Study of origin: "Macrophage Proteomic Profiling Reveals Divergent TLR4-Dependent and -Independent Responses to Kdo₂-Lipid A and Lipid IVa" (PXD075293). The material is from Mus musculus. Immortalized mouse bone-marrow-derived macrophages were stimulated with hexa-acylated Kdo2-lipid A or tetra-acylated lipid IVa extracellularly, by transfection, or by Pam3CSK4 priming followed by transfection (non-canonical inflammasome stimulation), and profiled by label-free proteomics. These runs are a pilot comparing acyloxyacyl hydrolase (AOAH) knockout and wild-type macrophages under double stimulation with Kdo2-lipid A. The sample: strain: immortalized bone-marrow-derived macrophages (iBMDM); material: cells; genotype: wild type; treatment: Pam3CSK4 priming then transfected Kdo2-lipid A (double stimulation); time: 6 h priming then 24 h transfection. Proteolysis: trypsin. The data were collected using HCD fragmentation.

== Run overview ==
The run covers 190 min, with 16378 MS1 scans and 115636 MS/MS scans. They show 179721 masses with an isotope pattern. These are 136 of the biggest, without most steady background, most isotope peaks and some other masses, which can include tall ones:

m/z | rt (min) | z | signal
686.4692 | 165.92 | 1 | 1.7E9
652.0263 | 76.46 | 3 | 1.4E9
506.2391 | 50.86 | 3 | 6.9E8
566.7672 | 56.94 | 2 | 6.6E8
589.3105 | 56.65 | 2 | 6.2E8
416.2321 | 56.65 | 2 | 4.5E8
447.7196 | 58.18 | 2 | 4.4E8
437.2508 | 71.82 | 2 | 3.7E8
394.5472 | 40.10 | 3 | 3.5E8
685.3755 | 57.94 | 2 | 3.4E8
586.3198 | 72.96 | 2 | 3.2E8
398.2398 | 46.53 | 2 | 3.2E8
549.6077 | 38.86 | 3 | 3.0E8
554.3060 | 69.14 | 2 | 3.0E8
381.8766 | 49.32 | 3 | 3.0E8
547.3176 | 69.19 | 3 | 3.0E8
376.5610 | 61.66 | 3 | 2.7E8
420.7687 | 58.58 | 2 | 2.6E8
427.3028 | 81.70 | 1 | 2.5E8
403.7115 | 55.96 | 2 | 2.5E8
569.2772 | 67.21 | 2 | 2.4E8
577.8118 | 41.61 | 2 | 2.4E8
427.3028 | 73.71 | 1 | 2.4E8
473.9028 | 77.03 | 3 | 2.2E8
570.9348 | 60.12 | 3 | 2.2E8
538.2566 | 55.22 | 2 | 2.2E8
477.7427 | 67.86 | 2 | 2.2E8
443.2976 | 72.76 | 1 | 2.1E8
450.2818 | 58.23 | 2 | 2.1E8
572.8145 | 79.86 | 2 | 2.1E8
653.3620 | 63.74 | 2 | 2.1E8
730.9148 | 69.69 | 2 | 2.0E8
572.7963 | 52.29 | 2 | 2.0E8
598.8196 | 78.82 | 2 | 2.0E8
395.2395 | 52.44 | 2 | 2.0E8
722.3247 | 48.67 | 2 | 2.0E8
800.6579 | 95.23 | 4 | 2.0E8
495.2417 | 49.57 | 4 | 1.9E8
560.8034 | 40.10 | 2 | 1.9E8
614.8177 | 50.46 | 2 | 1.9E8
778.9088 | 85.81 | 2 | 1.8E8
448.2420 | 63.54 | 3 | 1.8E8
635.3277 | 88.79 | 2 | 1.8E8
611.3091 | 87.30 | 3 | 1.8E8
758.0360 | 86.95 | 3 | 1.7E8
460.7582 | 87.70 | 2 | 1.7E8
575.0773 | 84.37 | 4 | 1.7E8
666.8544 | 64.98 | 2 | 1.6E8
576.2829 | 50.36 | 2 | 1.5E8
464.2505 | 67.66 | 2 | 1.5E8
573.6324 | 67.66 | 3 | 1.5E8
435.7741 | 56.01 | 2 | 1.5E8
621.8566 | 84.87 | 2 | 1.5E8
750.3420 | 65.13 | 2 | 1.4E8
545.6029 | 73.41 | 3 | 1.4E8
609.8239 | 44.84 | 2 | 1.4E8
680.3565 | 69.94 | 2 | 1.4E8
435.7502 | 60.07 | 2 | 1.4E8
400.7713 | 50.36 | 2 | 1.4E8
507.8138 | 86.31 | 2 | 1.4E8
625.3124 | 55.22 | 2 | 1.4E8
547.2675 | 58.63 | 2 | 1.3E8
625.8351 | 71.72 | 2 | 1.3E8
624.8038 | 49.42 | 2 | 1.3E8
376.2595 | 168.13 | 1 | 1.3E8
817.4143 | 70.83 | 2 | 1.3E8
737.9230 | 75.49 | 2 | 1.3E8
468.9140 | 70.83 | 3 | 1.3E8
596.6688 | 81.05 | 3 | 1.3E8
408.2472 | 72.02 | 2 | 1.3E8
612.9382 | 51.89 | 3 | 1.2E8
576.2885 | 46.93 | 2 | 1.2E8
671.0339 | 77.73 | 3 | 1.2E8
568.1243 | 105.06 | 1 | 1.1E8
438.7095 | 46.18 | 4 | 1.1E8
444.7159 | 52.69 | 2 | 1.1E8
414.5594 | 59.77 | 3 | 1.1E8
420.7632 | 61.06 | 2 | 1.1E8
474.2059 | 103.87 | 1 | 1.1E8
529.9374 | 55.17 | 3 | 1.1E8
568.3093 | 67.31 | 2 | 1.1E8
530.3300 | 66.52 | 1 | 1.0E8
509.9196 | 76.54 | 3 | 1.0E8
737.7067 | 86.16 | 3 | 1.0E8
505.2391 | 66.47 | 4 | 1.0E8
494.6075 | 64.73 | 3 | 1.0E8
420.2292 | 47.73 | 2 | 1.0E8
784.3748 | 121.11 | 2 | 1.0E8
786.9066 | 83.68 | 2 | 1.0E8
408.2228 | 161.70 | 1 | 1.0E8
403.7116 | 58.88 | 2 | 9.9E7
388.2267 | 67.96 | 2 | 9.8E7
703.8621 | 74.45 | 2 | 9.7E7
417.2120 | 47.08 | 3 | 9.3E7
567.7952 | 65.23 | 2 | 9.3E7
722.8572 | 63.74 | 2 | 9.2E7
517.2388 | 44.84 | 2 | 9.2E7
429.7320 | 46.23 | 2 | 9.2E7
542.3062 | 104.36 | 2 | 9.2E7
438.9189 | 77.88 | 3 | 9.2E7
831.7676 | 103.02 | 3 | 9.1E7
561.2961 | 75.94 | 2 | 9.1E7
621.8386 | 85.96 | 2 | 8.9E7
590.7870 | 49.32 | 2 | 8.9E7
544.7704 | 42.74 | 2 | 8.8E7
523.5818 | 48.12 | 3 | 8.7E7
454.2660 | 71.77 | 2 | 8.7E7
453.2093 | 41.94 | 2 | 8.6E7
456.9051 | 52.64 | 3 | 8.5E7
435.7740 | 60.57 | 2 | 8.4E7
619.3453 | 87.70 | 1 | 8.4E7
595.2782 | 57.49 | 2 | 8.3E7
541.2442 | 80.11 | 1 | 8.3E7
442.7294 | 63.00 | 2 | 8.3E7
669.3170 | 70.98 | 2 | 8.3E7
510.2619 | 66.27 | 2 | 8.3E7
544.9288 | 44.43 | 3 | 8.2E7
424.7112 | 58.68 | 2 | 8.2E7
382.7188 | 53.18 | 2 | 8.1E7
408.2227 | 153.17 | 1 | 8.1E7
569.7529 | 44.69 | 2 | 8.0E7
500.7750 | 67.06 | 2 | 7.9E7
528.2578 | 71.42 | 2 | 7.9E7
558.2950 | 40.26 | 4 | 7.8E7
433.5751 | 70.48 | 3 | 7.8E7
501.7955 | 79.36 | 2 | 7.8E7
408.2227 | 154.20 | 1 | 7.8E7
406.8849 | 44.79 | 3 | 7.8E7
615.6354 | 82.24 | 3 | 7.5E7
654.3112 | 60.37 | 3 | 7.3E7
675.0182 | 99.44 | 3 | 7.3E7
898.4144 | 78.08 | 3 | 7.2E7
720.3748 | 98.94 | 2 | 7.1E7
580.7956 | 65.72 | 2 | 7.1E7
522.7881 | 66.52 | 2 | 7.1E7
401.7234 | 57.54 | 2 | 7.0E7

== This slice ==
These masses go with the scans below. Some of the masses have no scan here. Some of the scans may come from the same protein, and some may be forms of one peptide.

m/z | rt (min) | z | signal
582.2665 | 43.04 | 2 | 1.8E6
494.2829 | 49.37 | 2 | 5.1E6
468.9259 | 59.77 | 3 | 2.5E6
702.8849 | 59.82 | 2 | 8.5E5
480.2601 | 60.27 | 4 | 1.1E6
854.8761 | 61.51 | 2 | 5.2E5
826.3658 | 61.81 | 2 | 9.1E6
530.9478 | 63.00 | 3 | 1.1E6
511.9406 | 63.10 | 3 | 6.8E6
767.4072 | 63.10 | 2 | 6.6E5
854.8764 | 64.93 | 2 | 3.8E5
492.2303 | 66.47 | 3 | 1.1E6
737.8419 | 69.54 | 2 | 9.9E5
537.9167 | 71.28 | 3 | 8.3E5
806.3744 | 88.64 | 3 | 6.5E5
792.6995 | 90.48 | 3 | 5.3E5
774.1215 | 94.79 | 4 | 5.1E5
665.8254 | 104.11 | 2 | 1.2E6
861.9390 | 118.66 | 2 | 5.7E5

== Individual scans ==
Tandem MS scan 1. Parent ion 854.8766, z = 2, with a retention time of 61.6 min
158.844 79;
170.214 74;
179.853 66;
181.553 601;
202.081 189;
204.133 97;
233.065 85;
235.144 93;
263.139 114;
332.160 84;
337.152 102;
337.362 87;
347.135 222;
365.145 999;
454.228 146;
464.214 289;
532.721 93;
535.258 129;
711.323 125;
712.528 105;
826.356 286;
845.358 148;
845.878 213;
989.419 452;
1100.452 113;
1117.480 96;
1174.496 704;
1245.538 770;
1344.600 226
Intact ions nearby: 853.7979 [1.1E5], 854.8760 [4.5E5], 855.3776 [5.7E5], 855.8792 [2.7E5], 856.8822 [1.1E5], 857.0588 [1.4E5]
Annotated peaks: no assignments
Assignment: not identified

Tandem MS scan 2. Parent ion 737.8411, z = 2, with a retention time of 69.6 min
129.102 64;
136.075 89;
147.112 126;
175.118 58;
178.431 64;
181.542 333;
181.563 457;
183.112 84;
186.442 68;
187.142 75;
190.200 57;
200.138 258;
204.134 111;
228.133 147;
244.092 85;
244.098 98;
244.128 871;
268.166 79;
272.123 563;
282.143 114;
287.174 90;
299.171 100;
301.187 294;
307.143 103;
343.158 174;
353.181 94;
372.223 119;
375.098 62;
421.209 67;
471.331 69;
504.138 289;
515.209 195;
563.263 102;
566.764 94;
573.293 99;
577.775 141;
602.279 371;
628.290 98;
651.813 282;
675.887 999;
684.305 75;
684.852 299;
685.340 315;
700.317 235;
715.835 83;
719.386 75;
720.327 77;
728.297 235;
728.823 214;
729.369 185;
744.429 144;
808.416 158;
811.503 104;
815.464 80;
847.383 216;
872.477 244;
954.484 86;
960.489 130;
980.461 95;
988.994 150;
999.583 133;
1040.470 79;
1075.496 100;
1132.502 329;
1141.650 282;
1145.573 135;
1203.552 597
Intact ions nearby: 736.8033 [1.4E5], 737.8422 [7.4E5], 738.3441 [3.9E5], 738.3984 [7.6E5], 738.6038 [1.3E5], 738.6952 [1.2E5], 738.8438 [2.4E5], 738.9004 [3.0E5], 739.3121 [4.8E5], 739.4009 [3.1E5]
Annotated peaks:
* 129.102 = y1-H2O+
* 147.112 = y1+
* 228.133 = int(VAG)
* 244.092 = int(AGD)
* 244.128 = a2+
* 272.123 = b2+
* 307.143 = y2+
* 343.158 = b3+
* 515.209 = b5+
* 563.263 = y4+
* 566.764 = y9++
* 602.279 = y10++
* 628.290 = b6+
* 651.813 = y11++
* 700.317 = y5+
* 728.823 = precursor-H2O++
* 847.383 = y6+
* 1040.470 = b9+
* 1075.496 = y8+
* 1132.502 = y9+
* 1203.552 = y10+
Assignment: [Carbamidomethyl]-DVAGDIFHQQC[Carbamidomethyl]K, weak; else D[Carbamidomethyl]VAGDIFHQQC[Carbamidomethyl]K, very weak
Localization is not certain.

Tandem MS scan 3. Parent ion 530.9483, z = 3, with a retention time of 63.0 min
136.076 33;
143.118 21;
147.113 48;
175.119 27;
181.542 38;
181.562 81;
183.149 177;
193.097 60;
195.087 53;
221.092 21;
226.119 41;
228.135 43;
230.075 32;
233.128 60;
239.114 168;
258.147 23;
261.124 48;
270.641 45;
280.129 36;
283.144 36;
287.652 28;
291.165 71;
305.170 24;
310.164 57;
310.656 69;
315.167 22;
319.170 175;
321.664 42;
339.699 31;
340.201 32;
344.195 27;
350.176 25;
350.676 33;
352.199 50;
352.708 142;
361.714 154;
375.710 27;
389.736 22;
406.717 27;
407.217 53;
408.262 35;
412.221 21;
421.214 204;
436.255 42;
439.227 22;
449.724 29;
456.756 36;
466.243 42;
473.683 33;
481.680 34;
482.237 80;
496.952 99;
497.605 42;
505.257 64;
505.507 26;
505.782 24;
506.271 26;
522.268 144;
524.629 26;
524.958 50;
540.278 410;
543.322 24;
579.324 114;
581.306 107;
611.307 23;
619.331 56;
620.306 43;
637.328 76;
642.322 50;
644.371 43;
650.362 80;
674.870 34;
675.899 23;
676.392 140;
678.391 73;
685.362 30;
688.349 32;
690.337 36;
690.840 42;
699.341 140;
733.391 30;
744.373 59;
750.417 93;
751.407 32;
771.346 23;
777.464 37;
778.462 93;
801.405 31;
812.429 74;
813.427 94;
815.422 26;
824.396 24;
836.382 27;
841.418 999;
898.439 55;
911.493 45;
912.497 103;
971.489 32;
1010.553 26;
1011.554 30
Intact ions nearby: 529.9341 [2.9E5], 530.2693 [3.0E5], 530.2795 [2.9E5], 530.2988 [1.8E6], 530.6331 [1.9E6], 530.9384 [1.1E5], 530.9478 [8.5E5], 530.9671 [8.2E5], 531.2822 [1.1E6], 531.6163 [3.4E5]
Annotated peaks:
* 136.076 = immonium Y
* 175.119 = y1+
* 193.097 = int(YG-CO)
* 221.092 = int(YG)
* 226.119 = int(PQ)
* 233.128 = int(PY-CO)
* 261.124 = int(PY)
* 270.641 = b4++
* 310.164 = b5-H2O++
* 310.656 = b5-NH3++
* 315.167 = b2+
* 319.170 = y3+
* 375.710 = b6++
* 412.221 = b3+
* 421.214 = y7++
* 436.255 = int(PQPI)
* 482.237 = y4+
* 522.268 = b4-H2O+
* 540.278 = b4+
* 581.306 = y5+
* 619.331 = b5-H2O+
* 620.306 = b5-NH3+
* 637.328 = b5+
* 733.391 = b6-NH3+
* 744.373 = y6+
* 750.417 = b6+
* 824.396 = y7-NH3+
* 841.418 = y7+
Assignment: [Carbamidomethyl]-EKPQPIPYVYGSR, weak; else EK[Carbamidomethyl]PQPIPYVYGSR, very weak; else E[Carbamidomethyl]KPQPIPYVYGSR, very weak
Localization is not certain.

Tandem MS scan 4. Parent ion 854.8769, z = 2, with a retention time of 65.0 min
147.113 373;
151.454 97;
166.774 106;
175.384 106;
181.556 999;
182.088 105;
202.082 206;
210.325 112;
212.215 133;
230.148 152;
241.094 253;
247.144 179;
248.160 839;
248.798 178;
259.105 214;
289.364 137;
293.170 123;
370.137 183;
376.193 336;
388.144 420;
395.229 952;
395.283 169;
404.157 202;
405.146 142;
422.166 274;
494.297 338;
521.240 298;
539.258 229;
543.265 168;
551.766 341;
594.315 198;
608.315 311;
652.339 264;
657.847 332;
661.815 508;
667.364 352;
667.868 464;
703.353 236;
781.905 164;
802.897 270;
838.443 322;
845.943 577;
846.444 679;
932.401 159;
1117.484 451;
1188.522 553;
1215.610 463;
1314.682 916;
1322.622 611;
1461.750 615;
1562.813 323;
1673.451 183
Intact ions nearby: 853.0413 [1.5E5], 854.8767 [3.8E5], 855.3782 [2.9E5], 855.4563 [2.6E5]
Annotated peaks:
* 147.113 = y1+
* 241.094 = b2-H2O+
* 259.105 = b2+
* 404.157 = b3-H2O+
* 405.146 = b3-NH3+
* 422.166 = b3+
* 521.240 = b4+
* 932.401 = y8+
* 1117.484 = y10+
* 1188.522 = y11+
Assignment: [Carbamidomethyl]-NSYVAGQYDDAASYK, very weak

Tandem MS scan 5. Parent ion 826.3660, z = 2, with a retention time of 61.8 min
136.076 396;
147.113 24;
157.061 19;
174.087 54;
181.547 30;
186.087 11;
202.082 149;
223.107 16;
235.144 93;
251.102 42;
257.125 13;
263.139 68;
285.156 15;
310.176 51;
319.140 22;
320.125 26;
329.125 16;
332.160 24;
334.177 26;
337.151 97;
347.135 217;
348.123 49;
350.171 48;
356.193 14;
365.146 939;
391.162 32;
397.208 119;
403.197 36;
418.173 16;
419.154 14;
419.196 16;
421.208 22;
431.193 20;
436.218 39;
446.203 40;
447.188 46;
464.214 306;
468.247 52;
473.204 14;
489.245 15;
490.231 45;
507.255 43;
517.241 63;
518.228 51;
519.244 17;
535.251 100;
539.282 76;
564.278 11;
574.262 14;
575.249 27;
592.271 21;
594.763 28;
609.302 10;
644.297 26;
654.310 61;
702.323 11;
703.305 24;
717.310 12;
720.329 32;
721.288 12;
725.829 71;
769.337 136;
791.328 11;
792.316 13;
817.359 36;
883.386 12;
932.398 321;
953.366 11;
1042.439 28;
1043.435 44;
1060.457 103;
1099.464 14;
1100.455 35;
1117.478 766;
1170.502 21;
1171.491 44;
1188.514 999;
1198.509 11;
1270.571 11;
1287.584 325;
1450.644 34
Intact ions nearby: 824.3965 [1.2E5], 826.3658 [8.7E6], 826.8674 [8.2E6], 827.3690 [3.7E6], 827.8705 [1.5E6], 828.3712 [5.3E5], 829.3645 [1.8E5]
Annotated peaks:
* 136.076 = immonium Y
* 147.113 = y1+
* 174.087 = a2+
* 186.087 = int(GQ)
* 202.082 = b2+
* 223.107 = int(SY-CO)
* 235.144 = int(YV-CO)
* 251.102 = int(SY)
* 257.125 = int(AGQ)
* 263.139 = int(YV)
* 310.176 = y2+
* 332.160 = int(SYV-H2O)
* 334.177 = int(YVA)
* 337.151 = a3+
* 347.135 = b3-H2O+
* 348.123 = b3-NH3+
* 350.171 = int(SYV)
* 356.193 = int(VAGQ)
* 365.146 = b3+
* 397.208 = y3+
* 421.208 = int(SYVA)
* 436.218 = a4+
* 446.203 = b4-H2O+
* 447.188 = b4-NH3+
* 464.214 = b4+
* 468.247 = y4+
* 507.255 = a5+
* 517.241 = b5-H2O+
* 518.228 = b5-NH3+
* 535.251 = b5+
* 539.282 = y5+
* 564.278 = a6+
* 574.262 = b6-H2O+
* 575.249 = b6-NH3+
* 592.271 = b6+
* 594.763 = y11++
* 644.297 = y12++
* 654.310 = y6+
* 702.323 = b7-H2O+
* 703.305 = b7-NH3+
* 717.310 = y13-NH3++
* 720.329 = b7+
* 725.829 = y13++
* 769.337 = y7+
* 817.359 = precursor-H2O++
* 883.386 = b8+
* 932.398 = y8+
* 1042.439 = y9-H2O+
* 1043.435 = y9-NH3+
* 1060.457 = y9+
* 1099.464 = y10-H2O+
* 1100.455 = y10-NH3+
* 1117.478 = y10+
* 1170.502 = y11-H2O+
* 1171.491 = y11-NH3+
* 1188.514 = y11+
* 1287.584 = y12+
* 1450.644 = y13+
Assignment: NSYVAGQYDDAASYK, very strong

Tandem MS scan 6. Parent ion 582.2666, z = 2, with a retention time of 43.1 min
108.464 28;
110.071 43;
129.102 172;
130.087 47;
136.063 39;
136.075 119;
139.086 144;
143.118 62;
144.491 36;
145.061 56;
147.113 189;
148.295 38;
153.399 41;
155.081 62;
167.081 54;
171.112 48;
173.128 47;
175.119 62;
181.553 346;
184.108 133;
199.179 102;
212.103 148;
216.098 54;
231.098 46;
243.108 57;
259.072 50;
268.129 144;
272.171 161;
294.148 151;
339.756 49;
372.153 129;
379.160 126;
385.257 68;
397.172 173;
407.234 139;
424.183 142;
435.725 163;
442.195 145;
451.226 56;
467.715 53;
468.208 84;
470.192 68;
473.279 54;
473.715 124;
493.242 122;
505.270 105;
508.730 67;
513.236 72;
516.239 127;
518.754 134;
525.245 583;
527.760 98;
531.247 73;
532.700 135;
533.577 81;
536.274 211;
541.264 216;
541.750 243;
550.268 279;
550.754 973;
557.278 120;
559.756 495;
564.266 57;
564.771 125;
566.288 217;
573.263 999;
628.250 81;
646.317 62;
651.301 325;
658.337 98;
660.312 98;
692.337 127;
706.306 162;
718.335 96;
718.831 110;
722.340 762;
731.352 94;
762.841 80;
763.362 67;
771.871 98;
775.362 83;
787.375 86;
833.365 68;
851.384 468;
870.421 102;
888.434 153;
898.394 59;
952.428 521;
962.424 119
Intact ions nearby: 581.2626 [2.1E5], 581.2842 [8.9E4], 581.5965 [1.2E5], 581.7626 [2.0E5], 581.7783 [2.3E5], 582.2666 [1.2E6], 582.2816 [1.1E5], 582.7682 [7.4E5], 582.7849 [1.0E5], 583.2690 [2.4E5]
Annotated peaks:
* 129.102 = y1-H2O+
* 130.087 = y1-NH3+
* 147.113 = y1+
* 184.108 = a2+
* 212.103 = b2+
* 294.148 = y2+
* 407.234 = y3+
* 424.183 = b4-H2O+
* 442.195 = b4+
* 467.715 = y8-H2O++
* 468.208 = y8-NH3++
* 493.242 = y9-CH4SO++
* 513.236 = b5+
* 516.239 = y9-H2O++
* 525.245 = y9++
* 536.274 = y4+
* 550.268 = precursor-CH4SO++
* 573.263 = precursor-H2O++
* 628.250 = b6+
* 651.301 = y5+
* 658.337 = y6-CH4SO+
* 722.340 = y6+
* 833.365 = y7-H2O+
* 851.384 = y7+
* 888.434 = y8-CH4SO+
* 952.428 = y8+
Assignment: [Carbamidomethyl]-GPTEADELM[Oxidation]K, strong

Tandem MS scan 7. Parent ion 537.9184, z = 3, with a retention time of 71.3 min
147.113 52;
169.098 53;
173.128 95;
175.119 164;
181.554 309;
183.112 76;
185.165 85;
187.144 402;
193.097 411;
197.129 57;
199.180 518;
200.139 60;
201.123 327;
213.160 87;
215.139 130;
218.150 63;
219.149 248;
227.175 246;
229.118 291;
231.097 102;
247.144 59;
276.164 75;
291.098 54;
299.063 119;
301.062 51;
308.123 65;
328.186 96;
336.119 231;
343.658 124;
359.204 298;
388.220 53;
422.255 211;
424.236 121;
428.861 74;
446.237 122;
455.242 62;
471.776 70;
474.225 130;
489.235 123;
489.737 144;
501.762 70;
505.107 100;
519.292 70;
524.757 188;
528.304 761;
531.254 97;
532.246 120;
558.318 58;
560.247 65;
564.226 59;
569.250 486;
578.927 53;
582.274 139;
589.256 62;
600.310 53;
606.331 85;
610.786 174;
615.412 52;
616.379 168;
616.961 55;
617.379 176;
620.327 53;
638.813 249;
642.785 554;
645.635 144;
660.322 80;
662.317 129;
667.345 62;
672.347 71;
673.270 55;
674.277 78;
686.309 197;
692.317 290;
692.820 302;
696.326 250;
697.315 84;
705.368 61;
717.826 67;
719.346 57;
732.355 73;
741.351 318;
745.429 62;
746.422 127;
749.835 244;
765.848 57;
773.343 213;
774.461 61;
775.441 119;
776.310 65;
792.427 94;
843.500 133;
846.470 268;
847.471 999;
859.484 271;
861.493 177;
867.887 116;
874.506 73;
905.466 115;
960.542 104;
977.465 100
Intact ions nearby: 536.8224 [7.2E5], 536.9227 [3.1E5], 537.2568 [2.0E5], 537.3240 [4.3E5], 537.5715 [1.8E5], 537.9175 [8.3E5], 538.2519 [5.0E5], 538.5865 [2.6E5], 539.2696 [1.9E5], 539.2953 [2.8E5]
Annotated peaks:
* 175.119 = y1+
* 201.123 = a2+
* 229.118 = b2+
* 328.186 = b3+
* 428.861 = y10+++
* 489.235 = y8++
* 489.737 = y8++ iso1
* 532.246 = precursor-NH3+++
* 558.318 = y4+
* 560.247 = y9-H2O++
* 569.250 = y9++
* 610.786 = y10-CH4SO++
* 642.785 = y10++
* 692.317 = b6+
* 749.835 = y12++
* 977.465 = y8+
Assignment: LDVFC[Carbamidomethyl]GSQM[Oxidation]HFVR, very strong

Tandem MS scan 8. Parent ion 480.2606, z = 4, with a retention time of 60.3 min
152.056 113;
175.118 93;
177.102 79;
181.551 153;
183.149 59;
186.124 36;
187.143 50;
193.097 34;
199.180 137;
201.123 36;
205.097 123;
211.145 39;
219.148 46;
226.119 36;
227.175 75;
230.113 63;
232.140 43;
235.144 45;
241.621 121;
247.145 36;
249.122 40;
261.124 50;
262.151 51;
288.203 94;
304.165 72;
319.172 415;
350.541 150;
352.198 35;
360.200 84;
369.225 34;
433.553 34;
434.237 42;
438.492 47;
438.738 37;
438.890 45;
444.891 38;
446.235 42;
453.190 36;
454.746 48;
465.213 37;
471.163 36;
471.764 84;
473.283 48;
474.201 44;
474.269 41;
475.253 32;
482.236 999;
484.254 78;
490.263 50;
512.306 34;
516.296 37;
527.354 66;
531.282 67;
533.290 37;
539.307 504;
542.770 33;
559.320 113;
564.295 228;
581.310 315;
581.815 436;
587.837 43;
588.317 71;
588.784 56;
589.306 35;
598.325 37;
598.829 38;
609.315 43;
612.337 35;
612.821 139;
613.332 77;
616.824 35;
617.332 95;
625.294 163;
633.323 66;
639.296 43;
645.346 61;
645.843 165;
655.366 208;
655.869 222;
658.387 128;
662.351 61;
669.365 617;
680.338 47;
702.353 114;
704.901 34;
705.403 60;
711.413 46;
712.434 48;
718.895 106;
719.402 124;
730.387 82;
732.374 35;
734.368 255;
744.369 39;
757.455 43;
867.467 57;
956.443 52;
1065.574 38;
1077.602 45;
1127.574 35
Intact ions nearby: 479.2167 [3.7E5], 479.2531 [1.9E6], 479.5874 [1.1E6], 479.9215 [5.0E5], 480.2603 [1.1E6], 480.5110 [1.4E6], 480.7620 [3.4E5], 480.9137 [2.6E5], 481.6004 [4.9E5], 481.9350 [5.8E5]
Annotated peaks:
* 175.118 = y1+
* 201.123 = a2+
* 241.621 = y4++
* 247.145 = b6+++
* 249.122 = b4-NH3++
* 262.151 = y2+
* 319.172 = y3+
* 434.237 = b7++
* 465.213 = y4-NH3+
* 482.236 = y4+
* 539.307 = b9++
* 581.310 = y5+
* 587.837 = b10++
* 669.365 = b11++
* 718.895 = b12++
* 719.402 = b12++ iso1
* 744.369 = y6+
* 867.467 = b7+
* 1077.602 = b9+
Assignment: IDREKPQPIPYVYGSR, very strong

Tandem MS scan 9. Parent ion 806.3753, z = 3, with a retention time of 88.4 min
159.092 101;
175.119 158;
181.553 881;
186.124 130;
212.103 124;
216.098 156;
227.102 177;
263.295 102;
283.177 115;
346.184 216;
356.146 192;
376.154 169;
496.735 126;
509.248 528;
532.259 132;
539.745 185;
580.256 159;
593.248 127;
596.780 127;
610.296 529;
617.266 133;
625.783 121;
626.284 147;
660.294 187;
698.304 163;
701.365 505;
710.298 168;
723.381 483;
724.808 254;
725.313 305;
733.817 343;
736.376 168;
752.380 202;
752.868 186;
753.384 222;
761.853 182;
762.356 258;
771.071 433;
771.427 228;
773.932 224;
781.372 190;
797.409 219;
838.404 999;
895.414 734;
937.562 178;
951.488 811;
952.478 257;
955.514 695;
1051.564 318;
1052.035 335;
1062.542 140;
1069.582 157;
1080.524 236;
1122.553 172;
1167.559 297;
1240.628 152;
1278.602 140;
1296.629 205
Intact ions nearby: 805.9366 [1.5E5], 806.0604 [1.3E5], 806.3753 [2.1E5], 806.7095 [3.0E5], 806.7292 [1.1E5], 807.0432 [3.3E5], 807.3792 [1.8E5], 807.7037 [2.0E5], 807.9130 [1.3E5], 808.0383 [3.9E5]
Annotated peaks:
* 175.119 = y1+
* 186.124 = b1+
* 212.103 = int(NP)
* 227.102 = int(PE)
* 283.177 = b2+
* 346.184 = y3+
* 356.146 = int(PEE)
* 496.735 = b8++
* 509.248 = y4+
* 532.259 = y9-NH3++
* 610.296 = y5+
* 625.783 = b10++
* 626.284 = b10++ iso1
* 660.294 = b11-H2O++
* 710.298 = int(PGM[Oxidation]FFN)
* 723.381 = y6+
* 724.808 = b12-H2O++
* 725.313 = b12-NH3++
* 733.817 = b12++
* 761.853 = y13++
* 762.356 = y13++ iso1
* 781.372 = b6+
* 838.404 = y7+
* 895.414 = b7+
* 951.488 = y8+
* 1080.524 = y9+
* 1167.559 = y10+
* 1278.602 = y11-H2O+
Assignment: [Carbamidomethyl]-KPGM[Oxidation]FFNPEESELDLTYGNR, weak; else K[Carbamidomethyl]PGM[Oxidation]FFNPEESELDLTYGNR, very weak; else [Carbamidomethyl]-KP[Oxidation]GMFFNPEESELDLTYGNR, very weak
Localization is not certain.

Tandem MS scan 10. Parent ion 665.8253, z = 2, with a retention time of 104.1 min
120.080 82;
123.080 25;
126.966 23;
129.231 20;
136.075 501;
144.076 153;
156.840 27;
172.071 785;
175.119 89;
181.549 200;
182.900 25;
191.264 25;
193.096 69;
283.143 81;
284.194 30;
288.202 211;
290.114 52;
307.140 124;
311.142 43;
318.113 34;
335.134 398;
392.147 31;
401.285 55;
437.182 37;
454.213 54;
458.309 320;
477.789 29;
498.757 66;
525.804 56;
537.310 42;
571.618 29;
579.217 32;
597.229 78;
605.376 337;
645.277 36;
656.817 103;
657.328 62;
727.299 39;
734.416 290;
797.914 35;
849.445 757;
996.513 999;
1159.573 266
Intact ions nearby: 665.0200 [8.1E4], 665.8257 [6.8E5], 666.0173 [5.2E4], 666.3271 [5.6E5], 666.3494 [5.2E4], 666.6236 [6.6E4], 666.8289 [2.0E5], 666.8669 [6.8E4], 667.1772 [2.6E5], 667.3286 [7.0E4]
Annotated peaks:
* 120.080 = immonium F
* 136.075 = immonium Y
* 144.076 = a2+
* 172.071 = b2+
* 175.119 = y1+
* 288.202 = y2+
* 307.140 = a3+
* 335.134 = b3+
* 392.147 = int(FDE)
* 401.285 = y3+
* 458.309 = y4+
* 498.757 = y8++
* 579.217 = b5-H2O+
* 597.229 = b5+
* 605.376 = y5+
* 656.817 = precursor-H2O++
* 734.416 = y6+
* 849.445 = y7+
* 996.513 = y8+
* 1159.573 = y9+
Assignment: [Carbamidomethyl]-GGYFDEFGIIR, moderate

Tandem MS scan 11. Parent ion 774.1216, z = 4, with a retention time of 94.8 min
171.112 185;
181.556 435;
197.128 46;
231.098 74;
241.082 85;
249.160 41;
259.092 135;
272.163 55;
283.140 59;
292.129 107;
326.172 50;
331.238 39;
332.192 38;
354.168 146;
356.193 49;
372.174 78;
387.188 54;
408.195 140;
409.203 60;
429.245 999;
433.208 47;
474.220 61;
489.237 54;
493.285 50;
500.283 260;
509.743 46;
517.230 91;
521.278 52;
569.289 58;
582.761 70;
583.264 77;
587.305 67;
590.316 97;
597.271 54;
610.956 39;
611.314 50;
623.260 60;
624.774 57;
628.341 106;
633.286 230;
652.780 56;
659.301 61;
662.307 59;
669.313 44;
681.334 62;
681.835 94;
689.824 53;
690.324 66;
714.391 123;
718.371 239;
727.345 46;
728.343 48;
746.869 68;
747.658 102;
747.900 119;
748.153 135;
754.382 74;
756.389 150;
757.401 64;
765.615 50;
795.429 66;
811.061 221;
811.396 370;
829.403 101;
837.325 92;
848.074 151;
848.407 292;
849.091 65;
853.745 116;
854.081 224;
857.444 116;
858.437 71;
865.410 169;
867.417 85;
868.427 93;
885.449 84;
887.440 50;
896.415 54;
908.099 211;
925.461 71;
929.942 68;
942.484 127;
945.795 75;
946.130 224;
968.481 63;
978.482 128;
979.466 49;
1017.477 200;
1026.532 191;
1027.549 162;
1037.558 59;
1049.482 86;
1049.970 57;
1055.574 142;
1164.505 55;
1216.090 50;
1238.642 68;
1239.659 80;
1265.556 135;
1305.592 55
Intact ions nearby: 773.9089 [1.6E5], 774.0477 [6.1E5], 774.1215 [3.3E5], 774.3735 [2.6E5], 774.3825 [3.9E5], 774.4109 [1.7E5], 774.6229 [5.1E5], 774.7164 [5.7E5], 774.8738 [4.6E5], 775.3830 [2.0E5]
Annotated peaks:
* 231.098 = a2+
* 241.082 = b2-H2O+
* 259.092 = b2+
* 331.238 = y3+
* 354.168 = b3-H2O+
* 372.174 = b3+
* 433.208 = y9++
* 517.230 = b4-H2O+
* 521.278 = int(FIIM[Oxidation])
* 590.316 = y6+
* 611.314 = y12-NH3++
* 718.371 = y8+
* 795.429 = y15++
* 811.061 = y23+++
* 811.396 = y23+++ iso1
* 853.745 = y24+++
* 854.081 = y24+++ iso1
* 865.410 = y9+
* 908.099 = y25+++
* 945.795 = y26+++
* 946.130 = y26+++ iso1
* 978.482 = y10+
* 1049.482 = b18-H2O++
* 1049.970 = b18-NH3++
* 1216.090 = y23++
* 1238.642 = y12+
Assignment: EELYQGDAFHQADTHIFIIM[Oxidation]GASGDLAK, strong

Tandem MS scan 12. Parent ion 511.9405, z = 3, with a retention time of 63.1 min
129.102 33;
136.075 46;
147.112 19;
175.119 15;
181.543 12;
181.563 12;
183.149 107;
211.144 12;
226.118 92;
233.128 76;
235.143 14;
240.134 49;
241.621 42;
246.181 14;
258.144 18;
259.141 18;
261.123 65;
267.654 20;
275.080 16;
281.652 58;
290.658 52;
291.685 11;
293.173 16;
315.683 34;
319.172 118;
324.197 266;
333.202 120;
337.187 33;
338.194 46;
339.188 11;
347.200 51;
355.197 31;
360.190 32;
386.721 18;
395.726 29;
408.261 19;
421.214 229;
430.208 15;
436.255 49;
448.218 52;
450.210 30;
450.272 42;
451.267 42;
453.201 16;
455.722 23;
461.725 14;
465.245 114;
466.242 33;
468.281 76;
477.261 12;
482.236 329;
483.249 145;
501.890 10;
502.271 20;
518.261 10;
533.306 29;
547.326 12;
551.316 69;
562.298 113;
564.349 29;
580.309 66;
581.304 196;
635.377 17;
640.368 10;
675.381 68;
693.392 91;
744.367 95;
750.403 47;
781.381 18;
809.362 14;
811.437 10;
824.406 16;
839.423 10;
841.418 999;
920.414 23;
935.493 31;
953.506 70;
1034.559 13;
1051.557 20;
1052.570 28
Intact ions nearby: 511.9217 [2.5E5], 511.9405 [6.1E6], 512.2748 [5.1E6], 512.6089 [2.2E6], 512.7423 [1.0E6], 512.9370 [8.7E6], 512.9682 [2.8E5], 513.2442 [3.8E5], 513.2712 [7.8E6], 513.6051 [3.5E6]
Compared with scan 8, this peptide measures about 384.21 Da lighter. Shared peaks include that scan's y1+, y3+, y4+, y4++, y5+ and y6+. Shifted by that mass, divided by the ion's charge: scan 8's b9+ to 693.392 (b6+ here), b9++ to 347.200 (b6++ here), b10++ to 395.726 (b7++ here), b11++ to 477.261 (b8++ here).
Annotated peaks:
* 136.075 = immonium Y
* 175.119 = y1+
* 183.149 = int(PI-CO)
* 211.144 = int(PI)
* 226.118 = int(PQ)
* 233.128 = b4-H2O++
* 240.134 = b2-H2O+
* 241.621 = y4++
* 258.144 = b2+
* 261.123 = int(PY)
* 281.652 = b5-H2O++
* 290.658 = b5++
* 319.172 = y3+
* 337.187 = b3-H2O+
* 338.194 = b6-H2O++
* 347.200 = b6++
* 355.197 = b3+
* 360.190 = int(PYV)
* 386.721 = b7-H2O++
* 395.726 = b7++
* 421.214 = y7++
* 436.255 = int(PQPI)
* 451.267 = int(KPQP)
* 465.245 = b4-H2O+
* 477.261 = b8++
* 482.236 = y4+
* 533.306 = int(PQPIP)
* 562.298 = b5-H2O+
* 580.309 = b5+
* 581.304 = y5+
* 675.381 = b6-H2O+
* 693.392 = b6+
* 744.367 = y6+
* 841.418 = y7+
* 935.493 = b8-H2O+
* 953.506 = b8+
* 1034.559 = b9-H2O+
* 1051.557 = y9+
* 1052.570 = b9+
Assignment: EKPQPIPYVYGSR, very strong

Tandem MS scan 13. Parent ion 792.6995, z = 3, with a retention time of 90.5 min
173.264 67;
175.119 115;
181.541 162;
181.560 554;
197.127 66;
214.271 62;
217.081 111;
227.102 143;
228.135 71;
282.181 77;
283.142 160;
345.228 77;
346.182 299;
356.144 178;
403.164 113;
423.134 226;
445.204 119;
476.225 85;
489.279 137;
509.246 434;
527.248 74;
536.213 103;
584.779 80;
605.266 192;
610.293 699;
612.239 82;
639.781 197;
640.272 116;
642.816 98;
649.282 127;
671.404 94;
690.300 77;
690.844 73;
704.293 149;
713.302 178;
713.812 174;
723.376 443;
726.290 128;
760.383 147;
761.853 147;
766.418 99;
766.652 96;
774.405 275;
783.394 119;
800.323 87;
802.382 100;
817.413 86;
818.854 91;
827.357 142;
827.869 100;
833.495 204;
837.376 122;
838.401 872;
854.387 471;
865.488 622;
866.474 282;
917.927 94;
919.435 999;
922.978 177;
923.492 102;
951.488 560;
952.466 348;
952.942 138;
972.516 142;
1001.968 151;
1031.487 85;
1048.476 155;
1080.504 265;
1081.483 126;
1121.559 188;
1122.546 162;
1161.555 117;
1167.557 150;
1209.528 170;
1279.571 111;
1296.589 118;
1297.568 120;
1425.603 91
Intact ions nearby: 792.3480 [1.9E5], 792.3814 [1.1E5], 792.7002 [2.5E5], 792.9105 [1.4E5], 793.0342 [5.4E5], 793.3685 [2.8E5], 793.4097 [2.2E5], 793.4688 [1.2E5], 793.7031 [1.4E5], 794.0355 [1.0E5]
Annotated peaks:
* 175.119 = y1+
* 346.182 = y3+
* 356.144 = int(PEE)
* 476.225 = b8++
* 509.246 = y4+
* 605.266 = b10++
* 610.293 = y5+
* 639.781 = b11-H2O++
* 640.272 = b11-NH3++
* 704.293 = b12-H2O++
* 713.302 = b12++
* 723.376 = y6+
* 726.290 = int(P[Oxidation]GM[Oxidation]FFN)
* 761.853 = y13++
* 827.357 = b14++
* 838.401 = y7+
* 854.387 = b7+
* 951.488 = y8+
* 1167.557 = y10+
* 1209.528 = b10+
* 1279.571 = y11-NH3+
* 1425.603 = b12+
Assignment: KP[Oxidation]GM[Oxidation]FFNPEESELDLTYGNR, moderate

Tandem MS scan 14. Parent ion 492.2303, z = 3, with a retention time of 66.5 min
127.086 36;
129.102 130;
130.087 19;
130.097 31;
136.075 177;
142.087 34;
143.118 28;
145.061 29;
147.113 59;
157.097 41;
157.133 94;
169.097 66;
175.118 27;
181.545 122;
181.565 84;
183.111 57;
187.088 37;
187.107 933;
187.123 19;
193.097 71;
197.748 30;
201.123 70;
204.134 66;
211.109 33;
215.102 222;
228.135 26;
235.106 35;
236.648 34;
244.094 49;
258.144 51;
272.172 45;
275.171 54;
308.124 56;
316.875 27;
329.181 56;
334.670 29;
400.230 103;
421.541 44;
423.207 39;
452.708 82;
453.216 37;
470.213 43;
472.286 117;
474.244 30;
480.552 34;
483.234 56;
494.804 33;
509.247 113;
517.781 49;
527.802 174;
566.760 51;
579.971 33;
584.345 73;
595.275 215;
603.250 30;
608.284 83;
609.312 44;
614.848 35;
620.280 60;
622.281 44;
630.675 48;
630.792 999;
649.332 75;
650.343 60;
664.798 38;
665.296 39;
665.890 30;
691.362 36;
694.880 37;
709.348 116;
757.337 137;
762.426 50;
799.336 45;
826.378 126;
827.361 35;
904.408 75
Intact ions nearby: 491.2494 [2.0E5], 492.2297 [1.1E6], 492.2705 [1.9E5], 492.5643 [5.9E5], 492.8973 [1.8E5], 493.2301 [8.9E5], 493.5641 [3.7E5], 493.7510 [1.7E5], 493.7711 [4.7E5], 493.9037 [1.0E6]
Annotated peaks: no assignments
Assignment: unknown

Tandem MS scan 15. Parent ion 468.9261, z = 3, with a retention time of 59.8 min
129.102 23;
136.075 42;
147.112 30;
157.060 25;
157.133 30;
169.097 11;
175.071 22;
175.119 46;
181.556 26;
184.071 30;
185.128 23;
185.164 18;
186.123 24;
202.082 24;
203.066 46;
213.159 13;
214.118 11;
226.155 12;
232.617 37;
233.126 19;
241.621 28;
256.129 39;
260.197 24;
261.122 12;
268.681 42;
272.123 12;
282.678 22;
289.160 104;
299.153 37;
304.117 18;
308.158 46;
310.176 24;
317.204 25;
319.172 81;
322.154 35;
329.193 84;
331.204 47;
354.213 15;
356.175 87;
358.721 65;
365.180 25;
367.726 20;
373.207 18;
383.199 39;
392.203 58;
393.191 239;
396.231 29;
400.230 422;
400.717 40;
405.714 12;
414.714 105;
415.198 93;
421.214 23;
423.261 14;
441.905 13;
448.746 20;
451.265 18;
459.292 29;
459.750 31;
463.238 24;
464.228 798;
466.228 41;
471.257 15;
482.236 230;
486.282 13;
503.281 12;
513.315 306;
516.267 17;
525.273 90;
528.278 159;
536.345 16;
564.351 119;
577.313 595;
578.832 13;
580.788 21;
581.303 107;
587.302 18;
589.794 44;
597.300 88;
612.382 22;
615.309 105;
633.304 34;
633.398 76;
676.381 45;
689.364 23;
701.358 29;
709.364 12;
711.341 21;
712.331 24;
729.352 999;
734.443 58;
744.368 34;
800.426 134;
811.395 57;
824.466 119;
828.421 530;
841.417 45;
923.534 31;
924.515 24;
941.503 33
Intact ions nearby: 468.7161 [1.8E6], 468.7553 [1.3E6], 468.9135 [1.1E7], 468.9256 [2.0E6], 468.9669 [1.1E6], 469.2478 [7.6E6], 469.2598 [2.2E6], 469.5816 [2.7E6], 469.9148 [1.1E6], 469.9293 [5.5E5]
Relative to scan 12, this peptide measures about 129.04 Da lighter. Shared peaks include scan 12's y1+, y3+, y4+, y4++, y5+, y6+, y7+ and y7++. Shifted by that mass, divided by the ion's charge: scan 12's b3+ to 226.155 (b2+ here), b5+ to 451.265 (b4+ here), b6+ to 564.351 (b5+ here), b6++ to 282.678 (b5++ here), b7++ to 331.204 (b6++ here).
Annotated peaks:
* 136.075 = immonium Y
* 169.097 = b3-NH3++
* 175.119 = y1+
* 226.155 = b2+
* 232.617 = y4-H2O++
* 241.621 = y4++
* 282.678 = b5++
* 319.172 = y3+
* 331.204 = b6++
* 354.213 = b3+
* 421.214 = y7++
* 451.265 = b4+
* 464.228 = y4-H2O+
* 471.257 = int(PIPY)
* 482.236 = y4+
* 564.351 = b5+
* 581.303 = y5+
* 744.368 = y6+
* 824.466 = b7+
* 841.417 = y7+
* 923.534 = b8+
Assignment: KPQPIPYVYGSR, very strong

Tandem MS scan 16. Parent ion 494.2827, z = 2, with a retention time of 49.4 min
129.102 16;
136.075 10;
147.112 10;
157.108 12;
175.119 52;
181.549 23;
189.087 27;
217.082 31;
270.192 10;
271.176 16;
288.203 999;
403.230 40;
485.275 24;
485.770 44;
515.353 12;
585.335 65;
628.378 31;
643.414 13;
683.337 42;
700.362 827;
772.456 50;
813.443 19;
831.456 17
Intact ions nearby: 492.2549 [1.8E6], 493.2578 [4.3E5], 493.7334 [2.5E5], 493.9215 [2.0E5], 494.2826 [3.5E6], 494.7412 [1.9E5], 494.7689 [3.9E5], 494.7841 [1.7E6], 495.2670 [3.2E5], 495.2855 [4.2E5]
Annotated peaks:
* 157.108 = y1-H2O+
* 175.119 = y1+
* 270.192 = b2+
* 271.176 = y2-NH3+
* 288.203 = y2+
* 403.230 = y3+
* 485.275 = precursor-H2O++
* 485.770 = precursor-NH3++
* 585.335 = b5+
* 683.337 = b6-NH3+
* 700.362 = b6+
* 813.443 = b7+
* 831.456 = y7+
Assignment: RLTVDDIR, very strong

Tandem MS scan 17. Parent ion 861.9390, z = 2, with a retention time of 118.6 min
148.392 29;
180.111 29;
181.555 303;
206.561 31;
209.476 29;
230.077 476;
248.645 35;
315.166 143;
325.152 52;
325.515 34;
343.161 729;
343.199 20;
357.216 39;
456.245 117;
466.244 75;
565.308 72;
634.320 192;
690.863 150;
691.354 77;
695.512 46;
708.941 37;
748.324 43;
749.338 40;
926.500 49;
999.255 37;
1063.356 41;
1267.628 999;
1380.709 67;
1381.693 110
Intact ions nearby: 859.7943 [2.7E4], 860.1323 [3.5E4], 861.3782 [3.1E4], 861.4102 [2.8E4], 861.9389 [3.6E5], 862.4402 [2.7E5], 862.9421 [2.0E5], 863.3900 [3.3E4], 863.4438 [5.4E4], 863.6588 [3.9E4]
Annotated peaks:
* 230.077 = b2+
* 315.166 = a3+
* 325.152 = b3-H2O+
* 343.161 = b3+
* 456.245 = b4+
* 466.244 = y4+
* 565.308 = y5+
* 634.320 = y11++
* 690.863 = y12++
* 926.500 = y8+
* 1267.628 = y11+
* 1380.709 = y12+
Assignment: [Carbamidomethyl]-DGLLPEDTFIVGYAR, very weak; else D[Carbamidomethyl]GLLPEDTFIVGYAR, very weak
Localization is not certain.

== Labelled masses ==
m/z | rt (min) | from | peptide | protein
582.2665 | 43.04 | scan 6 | [Carbamidomethyl]-GPTEADELM[Oxidation]K | G6pdx
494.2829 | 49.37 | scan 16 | RLTVDDIR | G6pdx
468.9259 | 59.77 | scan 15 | KPQPIPYVYGSR | G6pdx
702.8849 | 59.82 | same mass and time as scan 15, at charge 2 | KPQPIPYVYGSR | G6pdx
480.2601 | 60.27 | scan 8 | IDREKPQPIPYVYGSR | G6pdx
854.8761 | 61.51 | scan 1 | unknown | -
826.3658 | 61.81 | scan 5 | NSYVAGQYDDAASYK | G6pdx
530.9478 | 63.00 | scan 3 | [Carbamidomethyl]-EKPQPIPYVYGSR (only a guess) | G6pdx, if the peptide is right
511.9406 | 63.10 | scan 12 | EKPQPIPYVYGSR | G6pdx
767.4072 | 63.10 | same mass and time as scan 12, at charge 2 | EKPQPIPYVYGSR | G6pdx
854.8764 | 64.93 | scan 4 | [Carbamidomethyl]-NSYVAGQYDDAASYK (only a guess) | G6pdx, if the peptide is right
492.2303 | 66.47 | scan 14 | unknown | -
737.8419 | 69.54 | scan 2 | [Carbamidomethyl]-DVAGDIFHQQC[Carbamidomethyl]K (site uncertain) | G6pdx
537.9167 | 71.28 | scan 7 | LDVFC[Carbamidomethyl]GSQM[Oxidation]HFVR | G6pdx
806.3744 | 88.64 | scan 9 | [Carbamidomethyl]-KPGM[Oxidation]FFNPEESELDLTYGNR (site uncertain) | G6pdx
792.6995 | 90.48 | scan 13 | KP[Oxidation]GM[Oxidation]FFNPEESELDLTYGNR (uncertain) | G6pdx, if the peptide is right
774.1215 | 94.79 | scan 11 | EELYQGDAFHQADTHIFIIM[Oxidation]GASGDLAK | G6pdx
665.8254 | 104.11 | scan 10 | [Carbamidomethyl]-GGYFDEFGIIR (uncertain) | G6pdx (or a close relative), if the peptide is right
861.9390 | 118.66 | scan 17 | [Carbamidomethyl]-DGLLPEDTFIVGYAR (only a guess) | G6pdx, if the peptide is right

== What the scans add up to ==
- Scans 2, 5, 6, 7, 8, 9, 11, 12, 15 and 16: 10 peptides of Glucose-6-phosphate 1-dehydrogenase X (G6pdx, Q00612). These scans cover residues 18-45, 74-81, 105-119, 375-386, 408-427, 442-454 and 472-497 of its 515 residues. Scans 3, 4, 10, 13 and 17 may belong here too.